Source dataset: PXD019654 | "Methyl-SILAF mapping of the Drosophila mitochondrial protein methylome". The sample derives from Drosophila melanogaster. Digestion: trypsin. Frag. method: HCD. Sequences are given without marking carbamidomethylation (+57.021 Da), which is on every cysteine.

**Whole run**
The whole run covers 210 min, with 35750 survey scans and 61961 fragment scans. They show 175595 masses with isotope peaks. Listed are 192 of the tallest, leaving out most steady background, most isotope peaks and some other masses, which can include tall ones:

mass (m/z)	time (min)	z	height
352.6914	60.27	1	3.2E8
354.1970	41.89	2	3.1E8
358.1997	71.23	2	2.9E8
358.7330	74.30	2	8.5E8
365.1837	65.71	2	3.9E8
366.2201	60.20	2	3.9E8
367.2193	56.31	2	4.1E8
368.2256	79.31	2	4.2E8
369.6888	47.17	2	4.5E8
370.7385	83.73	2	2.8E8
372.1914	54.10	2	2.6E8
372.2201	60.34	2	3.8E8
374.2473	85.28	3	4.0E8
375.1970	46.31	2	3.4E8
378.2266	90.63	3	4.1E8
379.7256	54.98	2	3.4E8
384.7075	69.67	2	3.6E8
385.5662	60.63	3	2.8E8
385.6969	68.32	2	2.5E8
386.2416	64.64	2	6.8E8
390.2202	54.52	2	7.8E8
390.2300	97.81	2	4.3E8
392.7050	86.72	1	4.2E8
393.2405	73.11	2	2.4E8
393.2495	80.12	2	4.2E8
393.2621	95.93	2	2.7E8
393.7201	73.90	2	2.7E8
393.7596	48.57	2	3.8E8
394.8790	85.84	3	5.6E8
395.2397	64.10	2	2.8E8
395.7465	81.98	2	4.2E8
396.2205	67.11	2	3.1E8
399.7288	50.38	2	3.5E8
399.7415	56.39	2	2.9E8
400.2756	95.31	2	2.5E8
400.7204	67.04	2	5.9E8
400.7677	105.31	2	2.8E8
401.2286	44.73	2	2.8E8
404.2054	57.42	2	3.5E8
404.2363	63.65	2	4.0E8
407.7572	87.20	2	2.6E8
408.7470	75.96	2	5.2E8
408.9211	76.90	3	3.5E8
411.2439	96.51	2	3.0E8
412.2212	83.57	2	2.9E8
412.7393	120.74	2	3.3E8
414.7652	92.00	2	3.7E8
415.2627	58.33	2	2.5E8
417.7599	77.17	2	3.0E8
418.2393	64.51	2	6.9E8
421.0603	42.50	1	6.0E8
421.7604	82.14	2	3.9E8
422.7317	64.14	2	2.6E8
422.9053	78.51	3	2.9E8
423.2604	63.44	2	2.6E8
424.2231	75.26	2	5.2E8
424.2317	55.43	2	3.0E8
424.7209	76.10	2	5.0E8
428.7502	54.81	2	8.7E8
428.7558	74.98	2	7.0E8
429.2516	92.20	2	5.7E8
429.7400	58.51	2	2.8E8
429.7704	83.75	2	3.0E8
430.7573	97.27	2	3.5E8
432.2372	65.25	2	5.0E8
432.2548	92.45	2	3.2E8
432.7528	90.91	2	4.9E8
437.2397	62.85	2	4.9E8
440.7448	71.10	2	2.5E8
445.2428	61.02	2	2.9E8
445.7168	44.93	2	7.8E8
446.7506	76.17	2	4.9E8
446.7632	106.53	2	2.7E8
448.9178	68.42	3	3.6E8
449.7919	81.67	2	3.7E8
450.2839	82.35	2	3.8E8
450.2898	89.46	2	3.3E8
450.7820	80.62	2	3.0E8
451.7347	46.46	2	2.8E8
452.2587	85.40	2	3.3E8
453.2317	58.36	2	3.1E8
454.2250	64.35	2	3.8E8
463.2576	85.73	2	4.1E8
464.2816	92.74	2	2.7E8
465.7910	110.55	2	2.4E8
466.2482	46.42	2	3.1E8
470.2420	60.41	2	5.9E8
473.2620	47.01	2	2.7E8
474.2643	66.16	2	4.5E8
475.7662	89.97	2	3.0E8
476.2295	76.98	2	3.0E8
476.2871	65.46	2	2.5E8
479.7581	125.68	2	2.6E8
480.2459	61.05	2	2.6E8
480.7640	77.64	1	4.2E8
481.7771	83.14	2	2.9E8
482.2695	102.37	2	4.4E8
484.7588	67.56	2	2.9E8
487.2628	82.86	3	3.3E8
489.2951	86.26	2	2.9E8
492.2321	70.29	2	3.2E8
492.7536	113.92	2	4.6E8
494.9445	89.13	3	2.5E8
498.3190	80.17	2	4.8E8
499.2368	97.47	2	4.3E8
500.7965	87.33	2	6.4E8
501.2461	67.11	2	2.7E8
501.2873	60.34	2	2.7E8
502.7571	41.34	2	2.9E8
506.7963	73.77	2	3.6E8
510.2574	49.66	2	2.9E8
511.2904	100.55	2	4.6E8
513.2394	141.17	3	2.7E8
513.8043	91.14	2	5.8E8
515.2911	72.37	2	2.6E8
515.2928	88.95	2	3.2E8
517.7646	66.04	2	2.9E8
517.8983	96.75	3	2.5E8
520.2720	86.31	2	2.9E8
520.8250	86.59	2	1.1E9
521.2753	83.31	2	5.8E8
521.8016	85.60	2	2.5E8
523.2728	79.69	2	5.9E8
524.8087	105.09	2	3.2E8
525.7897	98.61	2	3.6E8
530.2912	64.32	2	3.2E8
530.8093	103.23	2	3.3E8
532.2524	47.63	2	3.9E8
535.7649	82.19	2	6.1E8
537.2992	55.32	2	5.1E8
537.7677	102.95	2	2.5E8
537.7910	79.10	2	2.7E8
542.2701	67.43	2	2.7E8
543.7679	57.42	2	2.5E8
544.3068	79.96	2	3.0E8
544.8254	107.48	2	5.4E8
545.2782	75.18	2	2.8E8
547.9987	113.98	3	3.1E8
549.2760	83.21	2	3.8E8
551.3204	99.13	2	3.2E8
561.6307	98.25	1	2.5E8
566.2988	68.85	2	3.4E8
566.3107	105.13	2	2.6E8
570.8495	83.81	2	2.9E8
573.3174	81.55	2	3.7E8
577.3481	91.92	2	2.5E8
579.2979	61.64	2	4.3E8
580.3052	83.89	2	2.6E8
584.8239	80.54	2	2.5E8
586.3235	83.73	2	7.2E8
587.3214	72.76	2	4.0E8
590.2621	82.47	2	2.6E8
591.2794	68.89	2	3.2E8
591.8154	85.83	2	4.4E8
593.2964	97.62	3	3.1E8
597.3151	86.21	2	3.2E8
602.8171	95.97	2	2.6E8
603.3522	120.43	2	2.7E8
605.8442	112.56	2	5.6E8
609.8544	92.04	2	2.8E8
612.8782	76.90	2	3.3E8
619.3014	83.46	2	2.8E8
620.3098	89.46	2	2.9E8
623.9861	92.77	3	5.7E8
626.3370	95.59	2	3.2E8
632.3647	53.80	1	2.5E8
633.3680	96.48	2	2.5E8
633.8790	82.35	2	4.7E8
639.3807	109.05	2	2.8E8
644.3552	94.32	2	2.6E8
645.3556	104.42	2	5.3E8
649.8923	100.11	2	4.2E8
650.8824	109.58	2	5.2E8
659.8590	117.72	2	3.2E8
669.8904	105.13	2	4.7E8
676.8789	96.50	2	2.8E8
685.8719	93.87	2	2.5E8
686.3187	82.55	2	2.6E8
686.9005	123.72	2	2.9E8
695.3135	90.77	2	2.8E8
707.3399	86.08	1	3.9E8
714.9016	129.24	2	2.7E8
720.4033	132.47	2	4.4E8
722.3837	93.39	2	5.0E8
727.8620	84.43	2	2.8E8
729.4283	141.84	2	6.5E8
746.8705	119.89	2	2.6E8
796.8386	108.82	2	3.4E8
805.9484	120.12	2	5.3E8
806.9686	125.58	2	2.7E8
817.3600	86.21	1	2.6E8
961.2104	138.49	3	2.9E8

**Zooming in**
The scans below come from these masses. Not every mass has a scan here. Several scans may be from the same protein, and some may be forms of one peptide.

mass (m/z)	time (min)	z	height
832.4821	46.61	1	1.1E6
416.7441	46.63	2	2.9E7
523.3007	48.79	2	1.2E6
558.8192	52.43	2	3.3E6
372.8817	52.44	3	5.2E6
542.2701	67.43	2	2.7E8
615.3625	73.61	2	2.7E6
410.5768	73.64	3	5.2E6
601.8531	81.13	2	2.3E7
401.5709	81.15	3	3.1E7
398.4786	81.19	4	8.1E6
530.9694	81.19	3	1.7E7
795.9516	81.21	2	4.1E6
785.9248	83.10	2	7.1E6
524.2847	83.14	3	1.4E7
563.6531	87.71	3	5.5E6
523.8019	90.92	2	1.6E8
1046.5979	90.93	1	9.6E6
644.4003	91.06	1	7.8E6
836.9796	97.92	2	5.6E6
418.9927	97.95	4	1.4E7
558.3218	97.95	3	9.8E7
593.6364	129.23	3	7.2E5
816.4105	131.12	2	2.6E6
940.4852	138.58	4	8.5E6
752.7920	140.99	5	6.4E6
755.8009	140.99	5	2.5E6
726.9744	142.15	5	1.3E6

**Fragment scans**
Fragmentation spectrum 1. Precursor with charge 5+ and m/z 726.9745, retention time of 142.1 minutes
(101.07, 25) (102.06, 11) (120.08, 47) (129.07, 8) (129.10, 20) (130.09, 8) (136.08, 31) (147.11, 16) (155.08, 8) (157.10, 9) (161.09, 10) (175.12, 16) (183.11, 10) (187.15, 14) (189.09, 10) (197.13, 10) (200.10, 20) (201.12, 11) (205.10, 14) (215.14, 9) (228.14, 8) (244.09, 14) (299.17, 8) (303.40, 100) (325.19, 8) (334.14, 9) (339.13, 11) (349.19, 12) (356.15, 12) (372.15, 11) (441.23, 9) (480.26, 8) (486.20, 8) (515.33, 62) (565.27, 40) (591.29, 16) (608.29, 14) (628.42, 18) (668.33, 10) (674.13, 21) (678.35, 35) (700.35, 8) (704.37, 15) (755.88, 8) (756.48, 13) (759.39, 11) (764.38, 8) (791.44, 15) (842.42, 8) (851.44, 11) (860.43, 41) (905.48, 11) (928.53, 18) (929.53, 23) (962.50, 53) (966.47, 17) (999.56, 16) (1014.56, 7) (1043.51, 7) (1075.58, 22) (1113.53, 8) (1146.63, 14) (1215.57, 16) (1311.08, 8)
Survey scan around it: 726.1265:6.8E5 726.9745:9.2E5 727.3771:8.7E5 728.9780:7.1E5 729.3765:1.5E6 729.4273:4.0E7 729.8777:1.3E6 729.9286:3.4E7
What each peak is: 147.11 [y1 +K], 349.19 [y3 +AM], 565.27 [y5 +SE], 678.35 [y6 +I], 791.44 [y7 +L], 905.48 [y8 +N], 962.50 [y9 +G], 1075.58 [y10 +I], 1146.63 [y11 +A], 759.39 [b7], 860.43 [b8 +T], 1215.57 [b11 +PEE], 608.29 [b11(2+)], 700.35 [b13(2+) +IA], 764.38 [b14(2+) +Q], 129.10 [y1-18], 130.09 [y1-17], 842.42 [b8-18], 205.10 [a2], 299.17 [internal AQV], 356.15 [internal PEE], 372.15 [internal GDQA], 668.33 [internal PEEIAQ], 101.07 [immonium Q], 102.06 [immonium E]
Candidates, best first:
1) TMSRPVSTPEEIAQVATISANGDQAIGNLISEAMK picked at isotope +1 | 0.75
2) TMSRPVSTPEEIAQVATISAN(deam)GDQAIGNLISEAMK | 0.10
The 1 Da shift has two readings: isotope or deamidation.

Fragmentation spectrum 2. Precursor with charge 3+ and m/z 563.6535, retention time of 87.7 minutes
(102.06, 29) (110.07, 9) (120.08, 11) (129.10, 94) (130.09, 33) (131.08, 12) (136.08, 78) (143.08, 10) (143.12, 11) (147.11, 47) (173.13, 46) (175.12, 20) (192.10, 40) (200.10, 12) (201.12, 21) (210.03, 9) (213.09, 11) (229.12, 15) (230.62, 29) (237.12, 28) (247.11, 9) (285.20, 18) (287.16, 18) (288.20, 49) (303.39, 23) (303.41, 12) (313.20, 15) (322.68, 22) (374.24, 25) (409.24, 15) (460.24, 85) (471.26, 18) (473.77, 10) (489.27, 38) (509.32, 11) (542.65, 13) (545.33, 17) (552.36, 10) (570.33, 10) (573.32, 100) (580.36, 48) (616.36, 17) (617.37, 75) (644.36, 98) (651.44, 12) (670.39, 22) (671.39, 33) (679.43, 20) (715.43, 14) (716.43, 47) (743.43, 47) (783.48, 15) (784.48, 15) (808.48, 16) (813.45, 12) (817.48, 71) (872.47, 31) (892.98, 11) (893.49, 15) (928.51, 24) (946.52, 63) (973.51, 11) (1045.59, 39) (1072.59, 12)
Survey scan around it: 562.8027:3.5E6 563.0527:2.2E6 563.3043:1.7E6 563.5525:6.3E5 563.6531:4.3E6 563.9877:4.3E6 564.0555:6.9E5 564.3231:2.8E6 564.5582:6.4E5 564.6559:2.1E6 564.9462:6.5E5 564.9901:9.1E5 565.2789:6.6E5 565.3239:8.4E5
What each peak is: 147.11 [y1 +K], 374.24 [y3 +NL], 489.27 [y4 +D], 617.37 [y5 +K], 716.43 [y6 +V], 817.48 [y7 +T], 409.24 [y7(2+)], 946.52 [y8 +E], 473.77 [y8(2+)], 1045.59 [y9 +V], 313.20 [b3 +RGV], 460.24 [b4 +M(ox)], 230.62 [b4(2+)], 573.32 [b5 +L], 287.16 [b5(2+)], 644.36 [b6 +A], 322.68 [b6(2+)], 743.43 [b7 +V], 872.47 [b8 +E], 973.51 [b9 +T], 1072.59 [b10 +V], 129.10 [y1-18], 130.09 [y1-17], 471.26 [y4-18], 928.51 [y8-18], 509.32 [b5-64], 580.36 [b6-64], 679.43 [b7-64], 808.48 [b8-64], 285.20 [a3], 545.33 [a5], 616.36 [a6], 715.43 [a7], 173.13 [internal TV-28], 201.12 [internal TV], 229.12 [internal VE], 102.06 [immonium E]
Candidates, best first:
1) RGVM(ox)LAVETVKDNLK | 0.99

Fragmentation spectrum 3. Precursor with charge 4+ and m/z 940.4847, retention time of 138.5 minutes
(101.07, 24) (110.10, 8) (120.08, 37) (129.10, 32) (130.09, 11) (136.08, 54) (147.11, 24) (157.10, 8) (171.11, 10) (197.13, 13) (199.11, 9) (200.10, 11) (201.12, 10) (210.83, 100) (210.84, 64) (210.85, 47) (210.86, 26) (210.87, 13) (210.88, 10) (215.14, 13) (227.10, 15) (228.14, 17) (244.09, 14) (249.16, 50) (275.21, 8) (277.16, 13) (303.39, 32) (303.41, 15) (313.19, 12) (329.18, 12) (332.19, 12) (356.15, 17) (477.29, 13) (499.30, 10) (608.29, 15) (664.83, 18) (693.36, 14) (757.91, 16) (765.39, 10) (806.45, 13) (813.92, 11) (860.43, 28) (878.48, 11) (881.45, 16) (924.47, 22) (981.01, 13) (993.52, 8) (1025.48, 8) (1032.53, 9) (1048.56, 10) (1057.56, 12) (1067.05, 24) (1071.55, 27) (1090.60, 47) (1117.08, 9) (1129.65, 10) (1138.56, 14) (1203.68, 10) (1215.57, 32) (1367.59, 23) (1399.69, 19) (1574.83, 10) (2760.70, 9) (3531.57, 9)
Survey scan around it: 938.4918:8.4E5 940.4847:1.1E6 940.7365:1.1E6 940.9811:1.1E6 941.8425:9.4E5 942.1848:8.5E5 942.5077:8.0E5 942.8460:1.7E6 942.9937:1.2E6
What each peak is: 147.11 [y1 +K], 275.21 [y2 +K], 477.29 [y4 +AM], 693.36 [y6 +SE], 806.45 [y7 +I], 1090.60 [y10 +GNL], 1203.68 [y11 +I], 1574.83 [y15], 924.47 [y18(2+) +SAN(deam)], 981.01 [y19(2+) +I], 1067.05 [y21(2+) +AT], 860.43 [b8], 1215.57 [b11 +PEE], 608.29 [b11(2+)], 664.83 [b12(2+) +I], 1399.69 [b13 +A], 813.92 [b15(2+) +QV], 129.10 [y1-18], 130.09 [y1-17], 244.09 [internal AN(deam)G], 313.19 [internal IAQ], 356.15 [internal PEE], 101.07 [immonium Q]
Candidates, best first:
1) TMSRPVSTPEEIAQVATISAN(deam)GDQAIGNLISEAMKK | 0.85

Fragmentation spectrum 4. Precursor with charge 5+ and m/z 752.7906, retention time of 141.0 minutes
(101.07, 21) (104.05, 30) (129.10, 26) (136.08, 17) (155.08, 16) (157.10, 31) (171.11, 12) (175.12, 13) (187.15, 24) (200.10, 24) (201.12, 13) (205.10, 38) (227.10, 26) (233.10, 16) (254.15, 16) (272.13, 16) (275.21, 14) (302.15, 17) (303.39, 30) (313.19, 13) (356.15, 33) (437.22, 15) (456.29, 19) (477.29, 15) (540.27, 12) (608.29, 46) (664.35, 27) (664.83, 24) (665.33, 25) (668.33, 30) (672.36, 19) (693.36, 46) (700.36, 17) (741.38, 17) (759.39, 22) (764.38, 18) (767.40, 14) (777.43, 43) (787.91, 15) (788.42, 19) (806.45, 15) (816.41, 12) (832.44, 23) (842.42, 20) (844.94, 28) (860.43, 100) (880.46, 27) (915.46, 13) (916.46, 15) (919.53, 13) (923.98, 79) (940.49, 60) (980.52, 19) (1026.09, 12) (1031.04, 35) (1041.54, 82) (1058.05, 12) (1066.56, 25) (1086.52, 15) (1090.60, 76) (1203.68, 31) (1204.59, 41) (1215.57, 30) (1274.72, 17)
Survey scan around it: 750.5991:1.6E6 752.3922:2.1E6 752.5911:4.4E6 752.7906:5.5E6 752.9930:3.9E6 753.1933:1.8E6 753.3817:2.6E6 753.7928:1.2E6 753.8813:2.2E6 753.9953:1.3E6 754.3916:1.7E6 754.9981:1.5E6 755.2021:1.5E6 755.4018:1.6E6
What each peak is: 275.21 [y2 +KK], 477.29 [y4 +AM], 693.36 [y6 +SE], 806.45 [y7 +I], 919.53 [y8 +L], 1090.60 [y10 +GN], 1203.68 [y11 +I], 1274.72 [y12 +A], 787.91 [y15(2+) +GDQ], 844.94 [y16(2+) +N], 880.46 [y17(2+) +A], 923.98 [y18(2+) +S], 980.52 [y19(2+) +I], 1031.04 [y20(2+) +T], 1066.56 [y21(2+) +A], 233.10 [b2 +TM], 672.36 [b6], 759.39 [b7 +S], 860.43 [b8 +T], 1086.52 [b10 +PE], 1215.57 [b11 +E], 608.29 [b11(2+)], 664.83 [b12(2+) +I], 700.36 [b13(2+) +A], 764.38 [b14(2+) +Q], 129.10 [y1-18], 915.46 [y18-17(2+)], 1058.05 [y21-17(2+)], 741.38 [b7-18], 842.42 [b8-18], 205.10 [a2], 832.44 [a8], 171.11 [internal VA], 200.10 [internal AQ], 201.12 [internal IS], 227.10 [internal PE], 313.19 [internal IAQ], 356.15 [internal PEE], 540.27 [internal PEEIA], 668.33 [internal PEEIAQ], 101.07 [immonium Q], 104.05 [immonium M], 665.33 [b12(2+) 13C], 788.42 [y15(2+) 13C]
Candidates, best first:
1) TMSRPVSTPEEIAQVATISANGDQAIGNLISEAMKK picked at isotope +2 | 0.98

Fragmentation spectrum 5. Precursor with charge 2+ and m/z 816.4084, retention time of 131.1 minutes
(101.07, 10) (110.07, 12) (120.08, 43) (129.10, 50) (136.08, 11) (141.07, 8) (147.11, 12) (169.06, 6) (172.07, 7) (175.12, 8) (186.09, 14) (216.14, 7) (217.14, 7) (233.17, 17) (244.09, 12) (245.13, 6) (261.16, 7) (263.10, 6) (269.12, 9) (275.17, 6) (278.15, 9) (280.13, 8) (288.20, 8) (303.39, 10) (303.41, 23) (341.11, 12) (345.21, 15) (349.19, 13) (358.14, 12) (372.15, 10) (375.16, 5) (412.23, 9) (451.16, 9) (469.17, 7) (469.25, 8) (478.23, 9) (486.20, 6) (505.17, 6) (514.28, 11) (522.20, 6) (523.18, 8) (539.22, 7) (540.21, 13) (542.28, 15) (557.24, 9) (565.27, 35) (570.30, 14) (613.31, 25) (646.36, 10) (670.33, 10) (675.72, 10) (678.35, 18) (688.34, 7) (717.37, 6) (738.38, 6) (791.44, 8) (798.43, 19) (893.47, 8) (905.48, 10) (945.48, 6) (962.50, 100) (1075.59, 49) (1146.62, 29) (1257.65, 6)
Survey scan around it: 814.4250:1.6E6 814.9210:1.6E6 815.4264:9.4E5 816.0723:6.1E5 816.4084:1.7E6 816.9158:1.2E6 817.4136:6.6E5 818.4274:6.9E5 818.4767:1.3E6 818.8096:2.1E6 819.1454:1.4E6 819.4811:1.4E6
What each peak is: 147.11 [y1 +K], 278.15 [y2 +M], 349.19 [y3 +A], 478.23 [y4 +E], 565.27 [y5 +S], 678.35 [y6 +I], 791.44 [y7 +L], 905.48 [y8 +N], 962.50 [y9 +G], 1075.59 [y10 +I], 1146.62 [y11 +A], 186.09 [b2 +AN], 358.14 [b4 +GD], 486.20 [b5 +Q], 557.24 [b6 +A], 129.10 [y1-18], 945.48 [y9-17], 1257.65 [y12-17], 169.06 [b2-17], 341.11 [b4-17], 469.17 [b5-17], 539.22 [b6-18], 540.21 [b6-17], 172.07 [internal NG], 244.09 [internal DQ], 372.15 [internal GDQA], 101.07 [immonium Q]
Candidates, best first:
1) ANGDQAIGNLISEAMK | 0.99

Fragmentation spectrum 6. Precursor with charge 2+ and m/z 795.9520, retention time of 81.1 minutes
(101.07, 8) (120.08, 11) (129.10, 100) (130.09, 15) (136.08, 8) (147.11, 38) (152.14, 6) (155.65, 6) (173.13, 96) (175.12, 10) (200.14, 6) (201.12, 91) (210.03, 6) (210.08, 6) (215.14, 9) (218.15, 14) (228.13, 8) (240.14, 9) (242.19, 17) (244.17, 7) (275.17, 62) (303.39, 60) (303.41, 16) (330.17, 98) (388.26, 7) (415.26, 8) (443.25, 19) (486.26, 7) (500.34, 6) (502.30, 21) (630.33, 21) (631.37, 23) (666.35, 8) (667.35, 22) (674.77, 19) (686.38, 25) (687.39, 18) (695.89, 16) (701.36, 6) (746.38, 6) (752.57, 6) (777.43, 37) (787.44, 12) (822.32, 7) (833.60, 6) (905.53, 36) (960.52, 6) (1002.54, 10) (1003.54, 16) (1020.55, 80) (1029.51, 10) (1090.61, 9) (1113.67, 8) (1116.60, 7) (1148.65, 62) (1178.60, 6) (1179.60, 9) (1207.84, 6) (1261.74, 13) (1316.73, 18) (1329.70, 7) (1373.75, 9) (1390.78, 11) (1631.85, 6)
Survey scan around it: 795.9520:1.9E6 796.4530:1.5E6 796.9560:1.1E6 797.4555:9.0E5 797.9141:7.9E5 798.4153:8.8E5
What each peak is: 147.11 [y1 +K], 218.15 [y2 +A], 275.17 [y3 +G], 388.26 [y4 +I], 502.30 [y5 +N], 777.43 [y7 +FQ], 905.53 [y8 +K], 1020.55 [y9 +D], 1148.65 [y10 +K], 1261.74 [y11 +L], 631.37 [y11(2+)], 1390.78 [y12 +E], 695.89 [y12(2+)], 201.12 [b2 +SI], 330.17 [b3 +E], 443.25 [b4 +L], 686.38 [b6 +KD], 1316.73 [b11], 1373.75 [b12 +G], 129.10 [y1-18], 130.09 [y1-17], 200.14 [y2-18], 1002.54 [y9-18], 1003.54 [y9-17], 173.13 [a2], 415.26 [a4], 787.44 [p-17(2+)], 228.13 [internal NI], 242.19 [internal LK], 486.26 [internal ELKD], 101.07 [immonium Q], 120.08 [immonium F]
Candidates, best first:
1) SIELKDKFQNIGAK | 0.99

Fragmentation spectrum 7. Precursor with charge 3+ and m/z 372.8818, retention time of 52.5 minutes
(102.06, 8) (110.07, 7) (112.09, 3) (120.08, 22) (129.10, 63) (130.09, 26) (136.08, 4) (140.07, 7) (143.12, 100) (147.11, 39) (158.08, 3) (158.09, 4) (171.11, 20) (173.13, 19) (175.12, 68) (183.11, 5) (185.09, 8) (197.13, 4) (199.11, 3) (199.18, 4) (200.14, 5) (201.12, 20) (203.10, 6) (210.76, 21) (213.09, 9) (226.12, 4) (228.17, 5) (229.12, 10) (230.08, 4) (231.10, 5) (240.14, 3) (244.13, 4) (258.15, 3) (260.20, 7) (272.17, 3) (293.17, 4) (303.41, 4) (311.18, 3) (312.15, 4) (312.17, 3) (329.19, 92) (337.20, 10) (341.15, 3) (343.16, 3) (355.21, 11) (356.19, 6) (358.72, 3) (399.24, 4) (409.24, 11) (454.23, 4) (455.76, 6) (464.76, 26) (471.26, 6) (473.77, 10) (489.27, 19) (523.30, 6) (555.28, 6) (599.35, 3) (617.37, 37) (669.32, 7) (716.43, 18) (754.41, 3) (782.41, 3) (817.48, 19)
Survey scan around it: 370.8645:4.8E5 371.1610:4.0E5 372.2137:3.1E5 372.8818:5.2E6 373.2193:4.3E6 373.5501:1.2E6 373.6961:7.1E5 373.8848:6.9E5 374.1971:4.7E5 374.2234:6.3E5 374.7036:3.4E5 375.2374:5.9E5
Compared with scan 2, this peptide measures about 572.32 Da lighter. The peaks in common include that scan's y1, y4, y5, y6, y7, y7(2+) and y8(2+). Shifted by that mass: that scan's b7 to 171.11 (b2 here).
What each peak is: 147.11 [y1 +K], 260.20 [y2 +L], 489.27 [y4 +DN], 617.37 [y5 +K], 716.43 [y6 +V], 358.72 [y6(2+)], 817.48 [y7 +T], 409.24 [y7(2+)], 473.77 [y8(2+) +E], 523.30 [y9(2+) +V], 171.11 [b2 +AV], 129.10 [y1-18], 130.09 [y1-17], 471.26 [y4-18], 599.35 [y5-18], 464.76 [y8-18(2+)], 143.12 [a2], 173.13 [internal TV-28], 183.11 [internal TV-18], 201.12 [internal TV], 203.10 [internal ET-28], 213.09 [internal ET-18], 228.17 [internal VK], 229.12 [internal VE], 230.08 [internal DN], 231.10 [internal ET], 244.13 [internal KD], 343.16 [internal DNL], 102.06 [immonium E]
Candidates, best first:
1) AVETVKDNLK | 0.99

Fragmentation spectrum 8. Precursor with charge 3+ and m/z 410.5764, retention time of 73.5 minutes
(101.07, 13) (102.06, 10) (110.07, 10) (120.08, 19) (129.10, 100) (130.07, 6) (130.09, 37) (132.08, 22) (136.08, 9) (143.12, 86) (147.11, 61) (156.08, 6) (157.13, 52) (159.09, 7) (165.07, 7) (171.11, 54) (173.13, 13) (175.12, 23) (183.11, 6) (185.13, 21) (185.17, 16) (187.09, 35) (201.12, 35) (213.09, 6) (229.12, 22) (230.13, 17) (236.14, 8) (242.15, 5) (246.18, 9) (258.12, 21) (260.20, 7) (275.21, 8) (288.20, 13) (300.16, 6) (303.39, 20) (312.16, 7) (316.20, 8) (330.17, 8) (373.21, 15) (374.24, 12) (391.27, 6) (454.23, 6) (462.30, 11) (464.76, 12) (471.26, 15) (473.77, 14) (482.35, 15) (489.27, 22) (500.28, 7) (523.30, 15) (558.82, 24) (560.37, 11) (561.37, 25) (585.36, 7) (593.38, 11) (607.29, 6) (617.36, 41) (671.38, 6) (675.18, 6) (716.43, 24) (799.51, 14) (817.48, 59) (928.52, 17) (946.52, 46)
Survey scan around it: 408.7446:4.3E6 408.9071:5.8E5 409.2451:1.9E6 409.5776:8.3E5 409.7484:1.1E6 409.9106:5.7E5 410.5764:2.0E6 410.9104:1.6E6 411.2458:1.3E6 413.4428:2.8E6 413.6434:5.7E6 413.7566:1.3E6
Compared with scan 7, the neutral mass is about 113.08 Da heavier. Recurring here: that scan's y1, y2, y4, y5, y6, y7, y8(2+) and y9(2+).
What each peak is: 147.11 [y1 +K], 260.20 [y2 +L], 374.24 [y3 +N], 489.27 [y4 +D], 617.36 [y5 +K], 716.43 [y6 +V], 817.48 [y7 +T], 946.52 [y8 +E], 473.77 [y8(2+)], 523.30 [y9(2+) +V], 558.82 [y10(2+) +A], 185.13 [b2 +LA], 129.10 [y1-18], 130.09 [y1-17], 471.26 [y4-18], 928.52 [y8-18], 464.76 [y8-18(2+)], 157.13 [a2], 300.16 [internal AVE], 312.16 [internal VET-18], 330.17 [internal VET], 102.06 [immonium E]
Candidates, best first:
1) LAVETVKDNLK | 0.99

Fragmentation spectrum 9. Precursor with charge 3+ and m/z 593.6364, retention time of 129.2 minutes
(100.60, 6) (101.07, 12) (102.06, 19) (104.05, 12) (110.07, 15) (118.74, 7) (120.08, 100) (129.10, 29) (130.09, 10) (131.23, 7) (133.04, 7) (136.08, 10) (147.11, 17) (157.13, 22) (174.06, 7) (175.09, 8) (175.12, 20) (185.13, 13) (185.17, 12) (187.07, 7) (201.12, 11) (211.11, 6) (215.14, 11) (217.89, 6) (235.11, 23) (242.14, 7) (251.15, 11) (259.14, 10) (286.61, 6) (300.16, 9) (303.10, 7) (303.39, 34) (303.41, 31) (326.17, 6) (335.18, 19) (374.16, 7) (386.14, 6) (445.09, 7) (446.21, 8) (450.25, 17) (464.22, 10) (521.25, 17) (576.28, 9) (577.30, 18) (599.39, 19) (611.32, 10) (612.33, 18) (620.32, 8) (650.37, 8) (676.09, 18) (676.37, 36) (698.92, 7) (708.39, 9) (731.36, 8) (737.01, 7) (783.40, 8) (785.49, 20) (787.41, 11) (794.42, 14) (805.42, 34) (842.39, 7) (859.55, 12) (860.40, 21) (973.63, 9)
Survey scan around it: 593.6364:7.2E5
What each peak is: 147.11 [y1 +K], 335.18 [y3 +GM], 464.22 [y4 +E], 577.30 [y5 +I], 676.37 [y6 +V], 805.42 [y7 +E], 731.36 [b7], 860.40 [b8 +E], 129.10 [y1-18], 130.09 [y1-17], 446.21 [y4-18], 787.41 [y7-18], 794.42 [y14-18(2+)], 300.16 [b6-17(2+)], 842.39 [b8-18], 102.06 [immonium E], 104.05 [immonium M]
Candidates, best first:
1) DGKTLTDELEVIEGMK picked at isotope +1 | 0.99

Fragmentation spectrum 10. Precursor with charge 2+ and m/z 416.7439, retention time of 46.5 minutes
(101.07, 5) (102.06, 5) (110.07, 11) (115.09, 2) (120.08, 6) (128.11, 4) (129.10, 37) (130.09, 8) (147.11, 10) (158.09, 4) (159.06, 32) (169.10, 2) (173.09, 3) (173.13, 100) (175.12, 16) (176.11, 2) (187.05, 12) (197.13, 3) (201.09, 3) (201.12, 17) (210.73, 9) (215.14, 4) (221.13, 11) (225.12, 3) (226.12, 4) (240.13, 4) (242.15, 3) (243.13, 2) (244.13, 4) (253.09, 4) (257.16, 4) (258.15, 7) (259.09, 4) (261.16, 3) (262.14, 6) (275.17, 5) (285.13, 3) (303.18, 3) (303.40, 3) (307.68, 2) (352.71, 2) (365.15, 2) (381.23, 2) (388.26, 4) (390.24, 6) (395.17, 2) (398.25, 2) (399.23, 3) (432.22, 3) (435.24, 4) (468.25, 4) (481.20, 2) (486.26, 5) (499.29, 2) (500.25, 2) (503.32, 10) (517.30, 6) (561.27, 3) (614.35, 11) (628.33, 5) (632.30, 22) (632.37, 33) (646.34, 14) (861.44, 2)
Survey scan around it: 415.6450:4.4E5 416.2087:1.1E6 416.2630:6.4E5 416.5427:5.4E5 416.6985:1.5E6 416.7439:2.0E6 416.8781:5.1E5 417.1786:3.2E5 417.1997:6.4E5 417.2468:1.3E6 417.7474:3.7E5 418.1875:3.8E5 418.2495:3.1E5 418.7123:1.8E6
Compared with scan 6, the neutral mass is about 758.42 Da lighter. Shared peaks include that scan's b2 and y1. Moved by the same mass: that scan's y9 to 262.14 (y2 here), y10 to 390.24 (y3 here), y11 to 503.32 (y4 here), y12 to 632.37 (y5 here).
What each peak is: 147.11 [y1 +K], 262.14 [y2 +D], 390.24 [y3 +K], 503.32 [y4 +L], 632.37 [y5 +E], 201.12 [b2 +SI], 129.10 [y1-18], 130.09 [y1-17], 244.13 [y2-18], 614.35 [y5-18], 307.68 [y5-18(2+)], 173.13 [a2], 486.26 [internal ELKD], 102.06 [immonium E]
Candidates, best first:
1) SIELKDK | 0.90

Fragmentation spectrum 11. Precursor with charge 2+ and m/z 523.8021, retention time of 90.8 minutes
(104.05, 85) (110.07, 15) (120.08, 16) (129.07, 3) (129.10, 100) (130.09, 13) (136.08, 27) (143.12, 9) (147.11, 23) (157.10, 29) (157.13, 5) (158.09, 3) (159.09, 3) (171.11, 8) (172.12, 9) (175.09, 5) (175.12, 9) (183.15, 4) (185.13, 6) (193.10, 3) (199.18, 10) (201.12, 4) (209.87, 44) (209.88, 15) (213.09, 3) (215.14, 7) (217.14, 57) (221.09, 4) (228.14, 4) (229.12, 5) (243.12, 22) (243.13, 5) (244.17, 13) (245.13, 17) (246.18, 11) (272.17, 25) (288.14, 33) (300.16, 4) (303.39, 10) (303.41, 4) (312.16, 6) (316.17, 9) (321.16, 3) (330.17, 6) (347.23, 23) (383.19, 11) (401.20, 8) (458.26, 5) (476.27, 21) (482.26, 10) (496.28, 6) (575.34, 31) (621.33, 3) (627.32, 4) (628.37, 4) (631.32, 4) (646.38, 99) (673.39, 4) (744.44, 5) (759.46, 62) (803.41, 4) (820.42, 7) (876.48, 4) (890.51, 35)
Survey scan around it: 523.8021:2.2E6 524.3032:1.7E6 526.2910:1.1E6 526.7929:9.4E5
What each peak is: 147.11 [y1 +K], 246.18 [y2 +V], 347.23 [y3 +T], 476.27 [y4 +E], 575.34 [y5 +V], 646.38 [y6 +A], 759.46 [y7 +L], 890.51 [y8 +M], 157.10 [b2 +GV], 288.14 [b3 +M], 130.09 [y1-17], 458.26 [y4-18], 628.37 [y6-18], 129.10 [a2], 143.12 [internal AV-28], 157.13 [internal LA-28], 171.11 [internal AV], 185.13 [internal LA], 201.12 [internal TV], 217.14 [internal ML-28], 229.12 [internal VE], 245.13 [internal ML], 300.16 [internal AVE], 312.16 [internal VET-18], 316.17 [internal MLA], 330.17 [internal VET], 401.20 [internal AVET], 104.05 [immonium M]
Candidates, best first:
1) GVMLAVETVK | 0.99

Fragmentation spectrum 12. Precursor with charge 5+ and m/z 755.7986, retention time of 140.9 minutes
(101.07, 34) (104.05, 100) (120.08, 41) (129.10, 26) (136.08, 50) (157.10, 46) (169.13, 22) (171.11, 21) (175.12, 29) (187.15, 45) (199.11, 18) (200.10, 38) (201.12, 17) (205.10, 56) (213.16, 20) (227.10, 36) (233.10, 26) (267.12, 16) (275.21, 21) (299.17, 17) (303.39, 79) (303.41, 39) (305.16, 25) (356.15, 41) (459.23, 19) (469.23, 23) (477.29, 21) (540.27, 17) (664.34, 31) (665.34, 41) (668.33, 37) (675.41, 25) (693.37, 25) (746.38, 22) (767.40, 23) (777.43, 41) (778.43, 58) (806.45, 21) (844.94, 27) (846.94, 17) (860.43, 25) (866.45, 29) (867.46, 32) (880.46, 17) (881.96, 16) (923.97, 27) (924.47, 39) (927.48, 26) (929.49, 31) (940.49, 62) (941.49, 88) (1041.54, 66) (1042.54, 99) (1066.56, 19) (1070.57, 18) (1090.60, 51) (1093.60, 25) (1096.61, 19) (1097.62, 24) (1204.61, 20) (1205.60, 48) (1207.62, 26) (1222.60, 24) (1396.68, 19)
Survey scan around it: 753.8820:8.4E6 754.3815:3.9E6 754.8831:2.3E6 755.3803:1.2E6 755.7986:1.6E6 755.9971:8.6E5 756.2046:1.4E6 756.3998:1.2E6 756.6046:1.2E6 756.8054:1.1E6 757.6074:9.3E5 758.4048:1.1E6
What each peak is: 275.21 [y2 +KK], 477.29 [y4 +AM], 693.37 [y6 +SE], 806.45 [y7 +I], 1090.60 [y10 +GNL], 844.94 [y16(2+)], 880.46 [y17(2+) +A], 923.97 [y18(2+) +S], 1066.56 [y21(2+) +ATI], 233.10 [b2 +TM], 860.43 [b8], 129.10 [y1-18], 205.10 [a2], 299.17 [internal AQV], 101.07 [immonium Q], 104.05 [immonium M], 924.47 [y18(2+) 13C]
Candidates, best first:
1) TMSRPVSTP(ox)EEIAQVATISANGDQAIGNLISEAMKK picked at isotope +1 | 0.60
2) TM(ox)SRPVSTPEEIAQVATISANGDQAIGNLISEAMKK picked at isotope +1 | 0.30
The site of the modification is ambiguous.

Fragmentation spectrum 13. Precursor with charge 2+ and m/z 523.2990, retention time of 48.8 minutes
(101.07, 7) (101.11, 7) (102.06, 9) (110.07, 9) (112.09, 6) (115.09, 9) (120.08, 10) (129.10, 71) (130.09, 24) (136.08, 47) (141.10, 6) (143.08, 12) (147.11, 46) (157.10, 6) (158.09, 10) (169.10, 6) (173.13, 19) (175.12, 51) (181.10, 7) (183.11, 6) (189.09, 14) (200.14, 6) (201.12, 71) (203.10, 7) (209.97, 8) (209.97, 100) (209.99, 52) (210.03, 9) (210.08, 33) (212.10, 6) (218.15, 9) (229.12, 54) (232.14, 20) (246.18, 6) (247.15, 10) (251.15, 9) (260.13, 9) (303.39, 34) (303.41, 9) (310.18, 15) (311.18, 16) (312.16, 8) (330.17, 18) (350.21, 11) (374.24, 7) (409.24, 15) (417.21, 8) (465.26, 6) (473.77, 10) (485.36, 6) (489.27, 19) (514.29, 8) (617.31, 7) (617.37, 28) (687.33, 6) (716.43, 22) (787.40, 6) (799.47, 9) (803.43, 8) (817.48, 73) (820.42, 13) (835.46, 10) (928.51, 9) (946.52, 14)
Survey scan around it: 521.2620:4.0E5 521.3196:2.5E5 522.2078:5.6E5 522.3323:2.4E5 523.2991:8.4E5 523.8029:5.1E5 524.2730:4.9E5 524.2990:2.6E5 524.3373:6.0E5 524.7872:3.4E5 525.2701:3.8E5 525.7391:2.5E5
Relative to scan 7, the neutral mass is about 71.04 Da lighter. Recurring here: scan 7's y1, y4, y5, y6, y7, y7(2+) and y8(2+).
What each peak is: 147.11 [y1 +K], 374.24 [y3 +NL], 489.27 [y4 +D], 617.37 [y5 +K], 716.43 [y6 +V], 817.48 [y7 +T], 409.24 [y7(2+)], 946.52 [y8 +E], 473.77 [y8(2+)], 229.12 [b2 +VE], 330.17 [b3 +T], 129.10 [y1-18], 130.09 [y1-17], 799.47 [y7-18], 928.51 [y8-18], 312.16 [b3-18], 201.12 [a2], 514.29 [p-18(2+)], 101.11 [immonium K], 102.06 [immonium E]
Candidates, best first:
1) VETVKDNLK | 0.99

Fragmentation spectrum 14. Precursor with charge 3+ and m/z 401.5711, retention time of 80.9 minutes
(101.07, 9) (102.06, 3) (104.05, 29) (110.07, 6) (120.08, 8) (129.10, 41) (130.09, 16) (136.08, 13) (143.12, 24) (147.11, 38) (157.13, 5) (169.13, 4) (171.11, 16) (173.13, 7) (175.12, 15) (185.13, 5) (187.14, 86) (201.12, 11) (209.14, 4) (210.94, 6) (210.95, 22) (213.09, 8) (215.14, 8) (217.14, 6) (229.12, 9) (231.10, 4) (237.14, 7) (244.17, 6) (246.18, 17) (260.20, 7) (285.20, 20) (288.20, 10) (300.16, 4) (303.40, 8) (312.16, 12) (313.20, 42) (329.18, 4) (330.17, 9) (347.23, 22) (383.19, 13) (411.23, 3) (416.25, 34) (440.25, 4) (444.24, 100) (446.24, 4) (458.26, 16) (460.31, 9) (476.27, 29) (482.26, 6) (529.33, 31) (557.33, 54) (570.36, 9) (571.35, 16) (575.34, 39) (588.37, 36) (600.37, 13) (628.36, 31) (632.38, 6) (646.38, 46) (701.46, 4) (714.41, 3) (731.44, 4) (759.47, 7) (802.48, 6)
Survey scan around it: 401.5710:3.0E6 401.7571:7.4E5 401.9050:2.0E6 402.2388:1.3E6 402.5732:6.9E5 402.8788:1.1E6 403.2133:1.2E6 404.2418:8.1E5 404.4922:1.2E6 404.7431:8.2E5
Relative to scan 11, the neutral mass is about 156.10 Da heavier. Recurring here: that scan's y1, y2, y3, y4, y5, y6 and y7. Moved by the same mass: scan 11's b2 to 313.20 (b3 here), b3 to 444.24 (b4 here).
What each peak is: 147.11 [y1 +K], 246.18 [y2 +V], 347.23 [y3 +T], 476.27 [y4 +E], 575.34 [y5 +V], 646.38 [y6 +A], 759.47 [y7 +L], 313.20 [b3 +RGV], 444.24 [b4 +M], 557.33 [b5 +L], 628.36 [b6 +A], 129.10 [y1-18], 130.09 [y1-17], 458.26 [y4-18], 285.20 [a3], 416.25 [a4], 529.33 [a5], 600.37 [a6], 143.12 [internal AV-28], 157.13 [internal LA-28], 171.11 [internal AV], 173.13 [internal TV-28], 185.13 [internal LA], 201.12 [internal TV], 213.09 [internal ET-18], 229.12 [internal VE], 231.10 [internal ET], 300.16 [internal AVE], 312.16 [internal VET-18], 330.17 [internal VET], 102.06 [immonium E], 104.05 [immonium M]
Candidates, best first:
1) RGVMLAVETVK | 0.99

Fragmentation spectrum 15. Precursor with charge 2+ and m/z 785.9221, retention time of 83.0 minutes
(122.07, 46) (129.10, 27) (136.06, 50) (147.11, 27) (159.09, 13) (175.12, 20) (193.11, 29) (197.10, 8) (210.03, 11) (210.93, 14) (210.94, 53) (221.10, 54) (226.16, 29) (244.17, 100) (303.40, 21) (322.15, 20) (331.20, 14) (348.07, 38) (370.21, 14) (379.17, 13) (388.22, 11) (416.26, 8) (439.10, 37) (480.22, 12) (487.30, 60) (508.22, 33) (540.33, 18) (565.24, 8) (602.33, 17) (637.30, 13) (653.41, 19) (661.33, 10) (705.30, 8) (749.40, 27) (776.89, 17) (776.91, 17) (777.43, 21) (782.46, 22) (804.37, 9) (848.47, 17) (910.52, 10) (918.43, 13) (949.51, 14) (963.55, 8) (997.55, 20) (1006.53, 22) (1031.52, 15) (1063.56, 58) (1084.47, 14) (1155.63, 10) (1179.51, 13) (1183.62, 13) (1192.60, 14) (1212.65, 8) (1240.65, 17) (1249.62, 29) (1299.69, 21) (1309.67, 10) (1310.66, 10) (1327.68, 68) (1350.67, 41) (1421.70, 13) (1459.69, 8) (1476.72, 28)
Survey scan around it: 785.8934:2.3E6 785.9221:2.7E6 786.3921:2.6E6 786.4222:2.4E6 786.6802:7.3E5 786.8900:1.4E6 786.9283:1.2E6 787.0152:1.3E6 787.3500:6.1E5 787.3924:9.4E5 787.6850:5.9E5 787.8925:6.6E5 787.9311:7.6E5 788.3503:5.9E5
What each peak is: 147.11 [y1 +K], 244.17 [y2 +P], 331.20 [y3 +S], 388.22 [y4 +G], 661.33 [y6 +SW], 918.43 [y8 +EQ], 1031.52 [y9 +I], 540.33 [b5], 653.41 [b6 +I], 782.46 [b7 +E], 910.52 [b8 +Q], 997.55 [b9 +S], 1183.62 [b10 +W], 1240.65 [b11 +G], 1327.68 [b12 +S], 129.10 [y1-18], 226.16 [y2-18], 370.21 [y4-18], 197.10 [b2-17], 1309.67 [b12-18], 1310.66 [b12-17], 1155.63 [a10], 1212.65 [a11], 1299.69 [a12], 776.91 [p-18(2+)], 159.09 [immonium W]
Candidates, best first:
1) GRNVIIEQSWGSPK | 0.99

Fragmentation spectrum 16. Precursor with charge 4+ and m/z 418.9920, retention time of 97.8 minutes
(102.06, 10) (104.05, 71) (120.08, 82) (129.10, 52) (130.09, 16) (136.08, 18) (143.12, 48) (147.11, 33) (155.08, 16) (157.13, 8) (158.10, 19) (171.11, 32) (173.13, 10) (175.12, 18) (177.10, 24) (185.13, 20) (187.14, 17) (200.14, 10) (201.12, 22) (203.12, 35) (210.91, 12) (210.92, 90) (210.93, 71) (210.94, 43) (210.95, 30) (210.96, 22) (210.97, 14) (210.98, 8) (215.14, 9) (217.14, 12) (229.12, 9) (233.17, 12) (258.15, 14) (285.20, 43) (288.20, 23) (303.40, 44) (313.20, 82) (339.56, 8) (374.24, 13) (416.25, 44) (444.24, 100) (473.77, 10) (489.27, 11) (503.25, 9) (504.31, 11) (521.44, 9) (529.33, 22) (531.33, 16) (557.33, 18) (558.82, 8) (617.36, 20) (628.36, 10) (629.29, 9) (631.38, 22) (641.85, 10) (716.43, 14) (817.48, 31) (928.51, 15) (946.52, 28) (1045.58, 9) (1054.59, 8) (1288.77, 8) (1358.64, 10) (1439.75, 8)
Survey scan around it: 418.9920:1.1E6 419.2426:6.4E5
Compared with scan 2, the neutral mass is about 16.00 Da lighter. Recurring here: that scan's y3, y4, y5, y6, y7, y8, y8(2+) and y9. Moved by the same mass: scan 2's b4 to 444.24, b5 to 557.33, b6 to 628.36.
What each peak is: 147.11 [y1 +K], 374.24 [y3 +NL], 489.27 [y4 +D], 617.36 [y5 +K], 716.43 [y6 +V], 817.48 [y7 +T], 946.52 [y8 +E], 473.77 [y8(2+)], 1045.58 [y9 +V], 558.82 [y10(2+) +A], 313.20 [b3 +RGV], 444.24 [b4 +M], 557.33 [b5 +L], 628.36 [b6 +A], 129.10 [y1-18], 130.09 [y1-17], 928.51 [y8-18], 641.85 [b12-17(2+)], 285.20 [a3], 416.25 [a4], 529.33 [a5], 102.06 [immonium E], 104.05 [immonium M]
Candidates, best first:
1) RGVMLAVETVKDNLK | 0.99

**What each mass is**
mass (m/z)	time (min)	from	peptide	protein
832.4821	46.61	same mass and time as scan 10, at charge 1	SIELKDK	Hsp60A
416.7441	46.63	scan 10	SIELKDK	Hsp60A
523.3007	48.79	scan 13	VETVKDNLK	Hsp60A
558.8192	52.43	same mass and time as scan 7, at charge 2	AVETVKDNLK	Hsp60A
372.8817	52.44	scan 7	AVETVKDNLK	Hsp60A
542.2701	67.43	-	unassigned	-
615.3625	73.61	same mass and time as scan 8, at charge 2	LAVETVKDNLK	Hsp60A
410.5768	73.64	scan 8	LAVETVKDNLK	Hsp60A
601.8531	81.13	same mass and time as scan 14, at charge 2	RGVMLAVETVK	Hsp60A
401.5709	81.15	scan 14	RGVMLAVETVK	Hsp60A
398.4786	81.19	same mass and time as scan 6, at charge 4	SIELKDKFQNIGAK	Hsp60A
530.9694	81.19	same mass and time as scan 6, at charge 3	SIELKDKFQNIGAK	Hsp60A
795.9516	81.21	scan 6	SIELKDKFQNIGAK	Hsp60A
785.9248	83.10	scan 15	GRNVIIEQSWGSPK	Hsp60A (or a close relative)
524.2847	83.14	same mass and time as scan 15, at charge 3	GRNVIIEQSWGSPK	Hsp60A (or a close relative)
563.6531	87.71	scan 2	RGVM(ox)LAVETVKDNLK	Hsp60A
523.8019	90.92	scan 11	GVMLAVETVK	Hsp60A
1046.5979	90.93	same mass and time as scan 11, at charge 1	GVMLAVETVK	Hsp60A
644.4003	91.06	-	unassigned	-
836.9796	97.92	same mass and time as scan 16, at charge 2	RGVMLAVETVKDNLK	Hsp60A
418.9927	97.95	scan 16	RGVMLAVETVKDNLK	Hsp60A
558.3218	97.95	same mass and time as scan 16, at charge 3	RGVMLAVETVKDNLK	Hsp60A
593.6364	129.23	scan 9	DGKTLTDELEVIEGMK picked at isotope +1	Hsp60A
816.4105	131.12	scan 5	ANGDQAIGNLISEAMK	Hsp60A
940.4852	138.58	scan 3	TMSRPVSTPEEIAQVATISAN(deam)GDQAIGNLISEAMKK	Hsp60A
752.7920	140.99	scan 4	TMSRPVSTPEEIAQVATISANGDQAIGNLISEAMKK picked at isotope +2	Hsp60A
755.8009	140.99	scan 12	TMSRPVSTP(ox)EEIAQVATISANGDQAIGNLISEAMKK picked at isotope +1 (site uncertain)	Hsp60A
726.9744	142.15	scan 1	TMSRPVSTPEEIAQVATISANGDQAIGNLISEAMK picked at isotope +1 (uncertain)	Hsp60A

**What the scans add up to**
- Scans 1, 2, 3, 4, 5, 6, 7, 8, 9, 10, 11, 12, 13, 14, 15 and 16: 13 peptides of Heat shock protein 60A (Hsp60A, O02649). These scans cover residues 55-68, 79-92, 138-188 and 199-214 of its 573 residues. 1 of the peptides could also come from a close relative.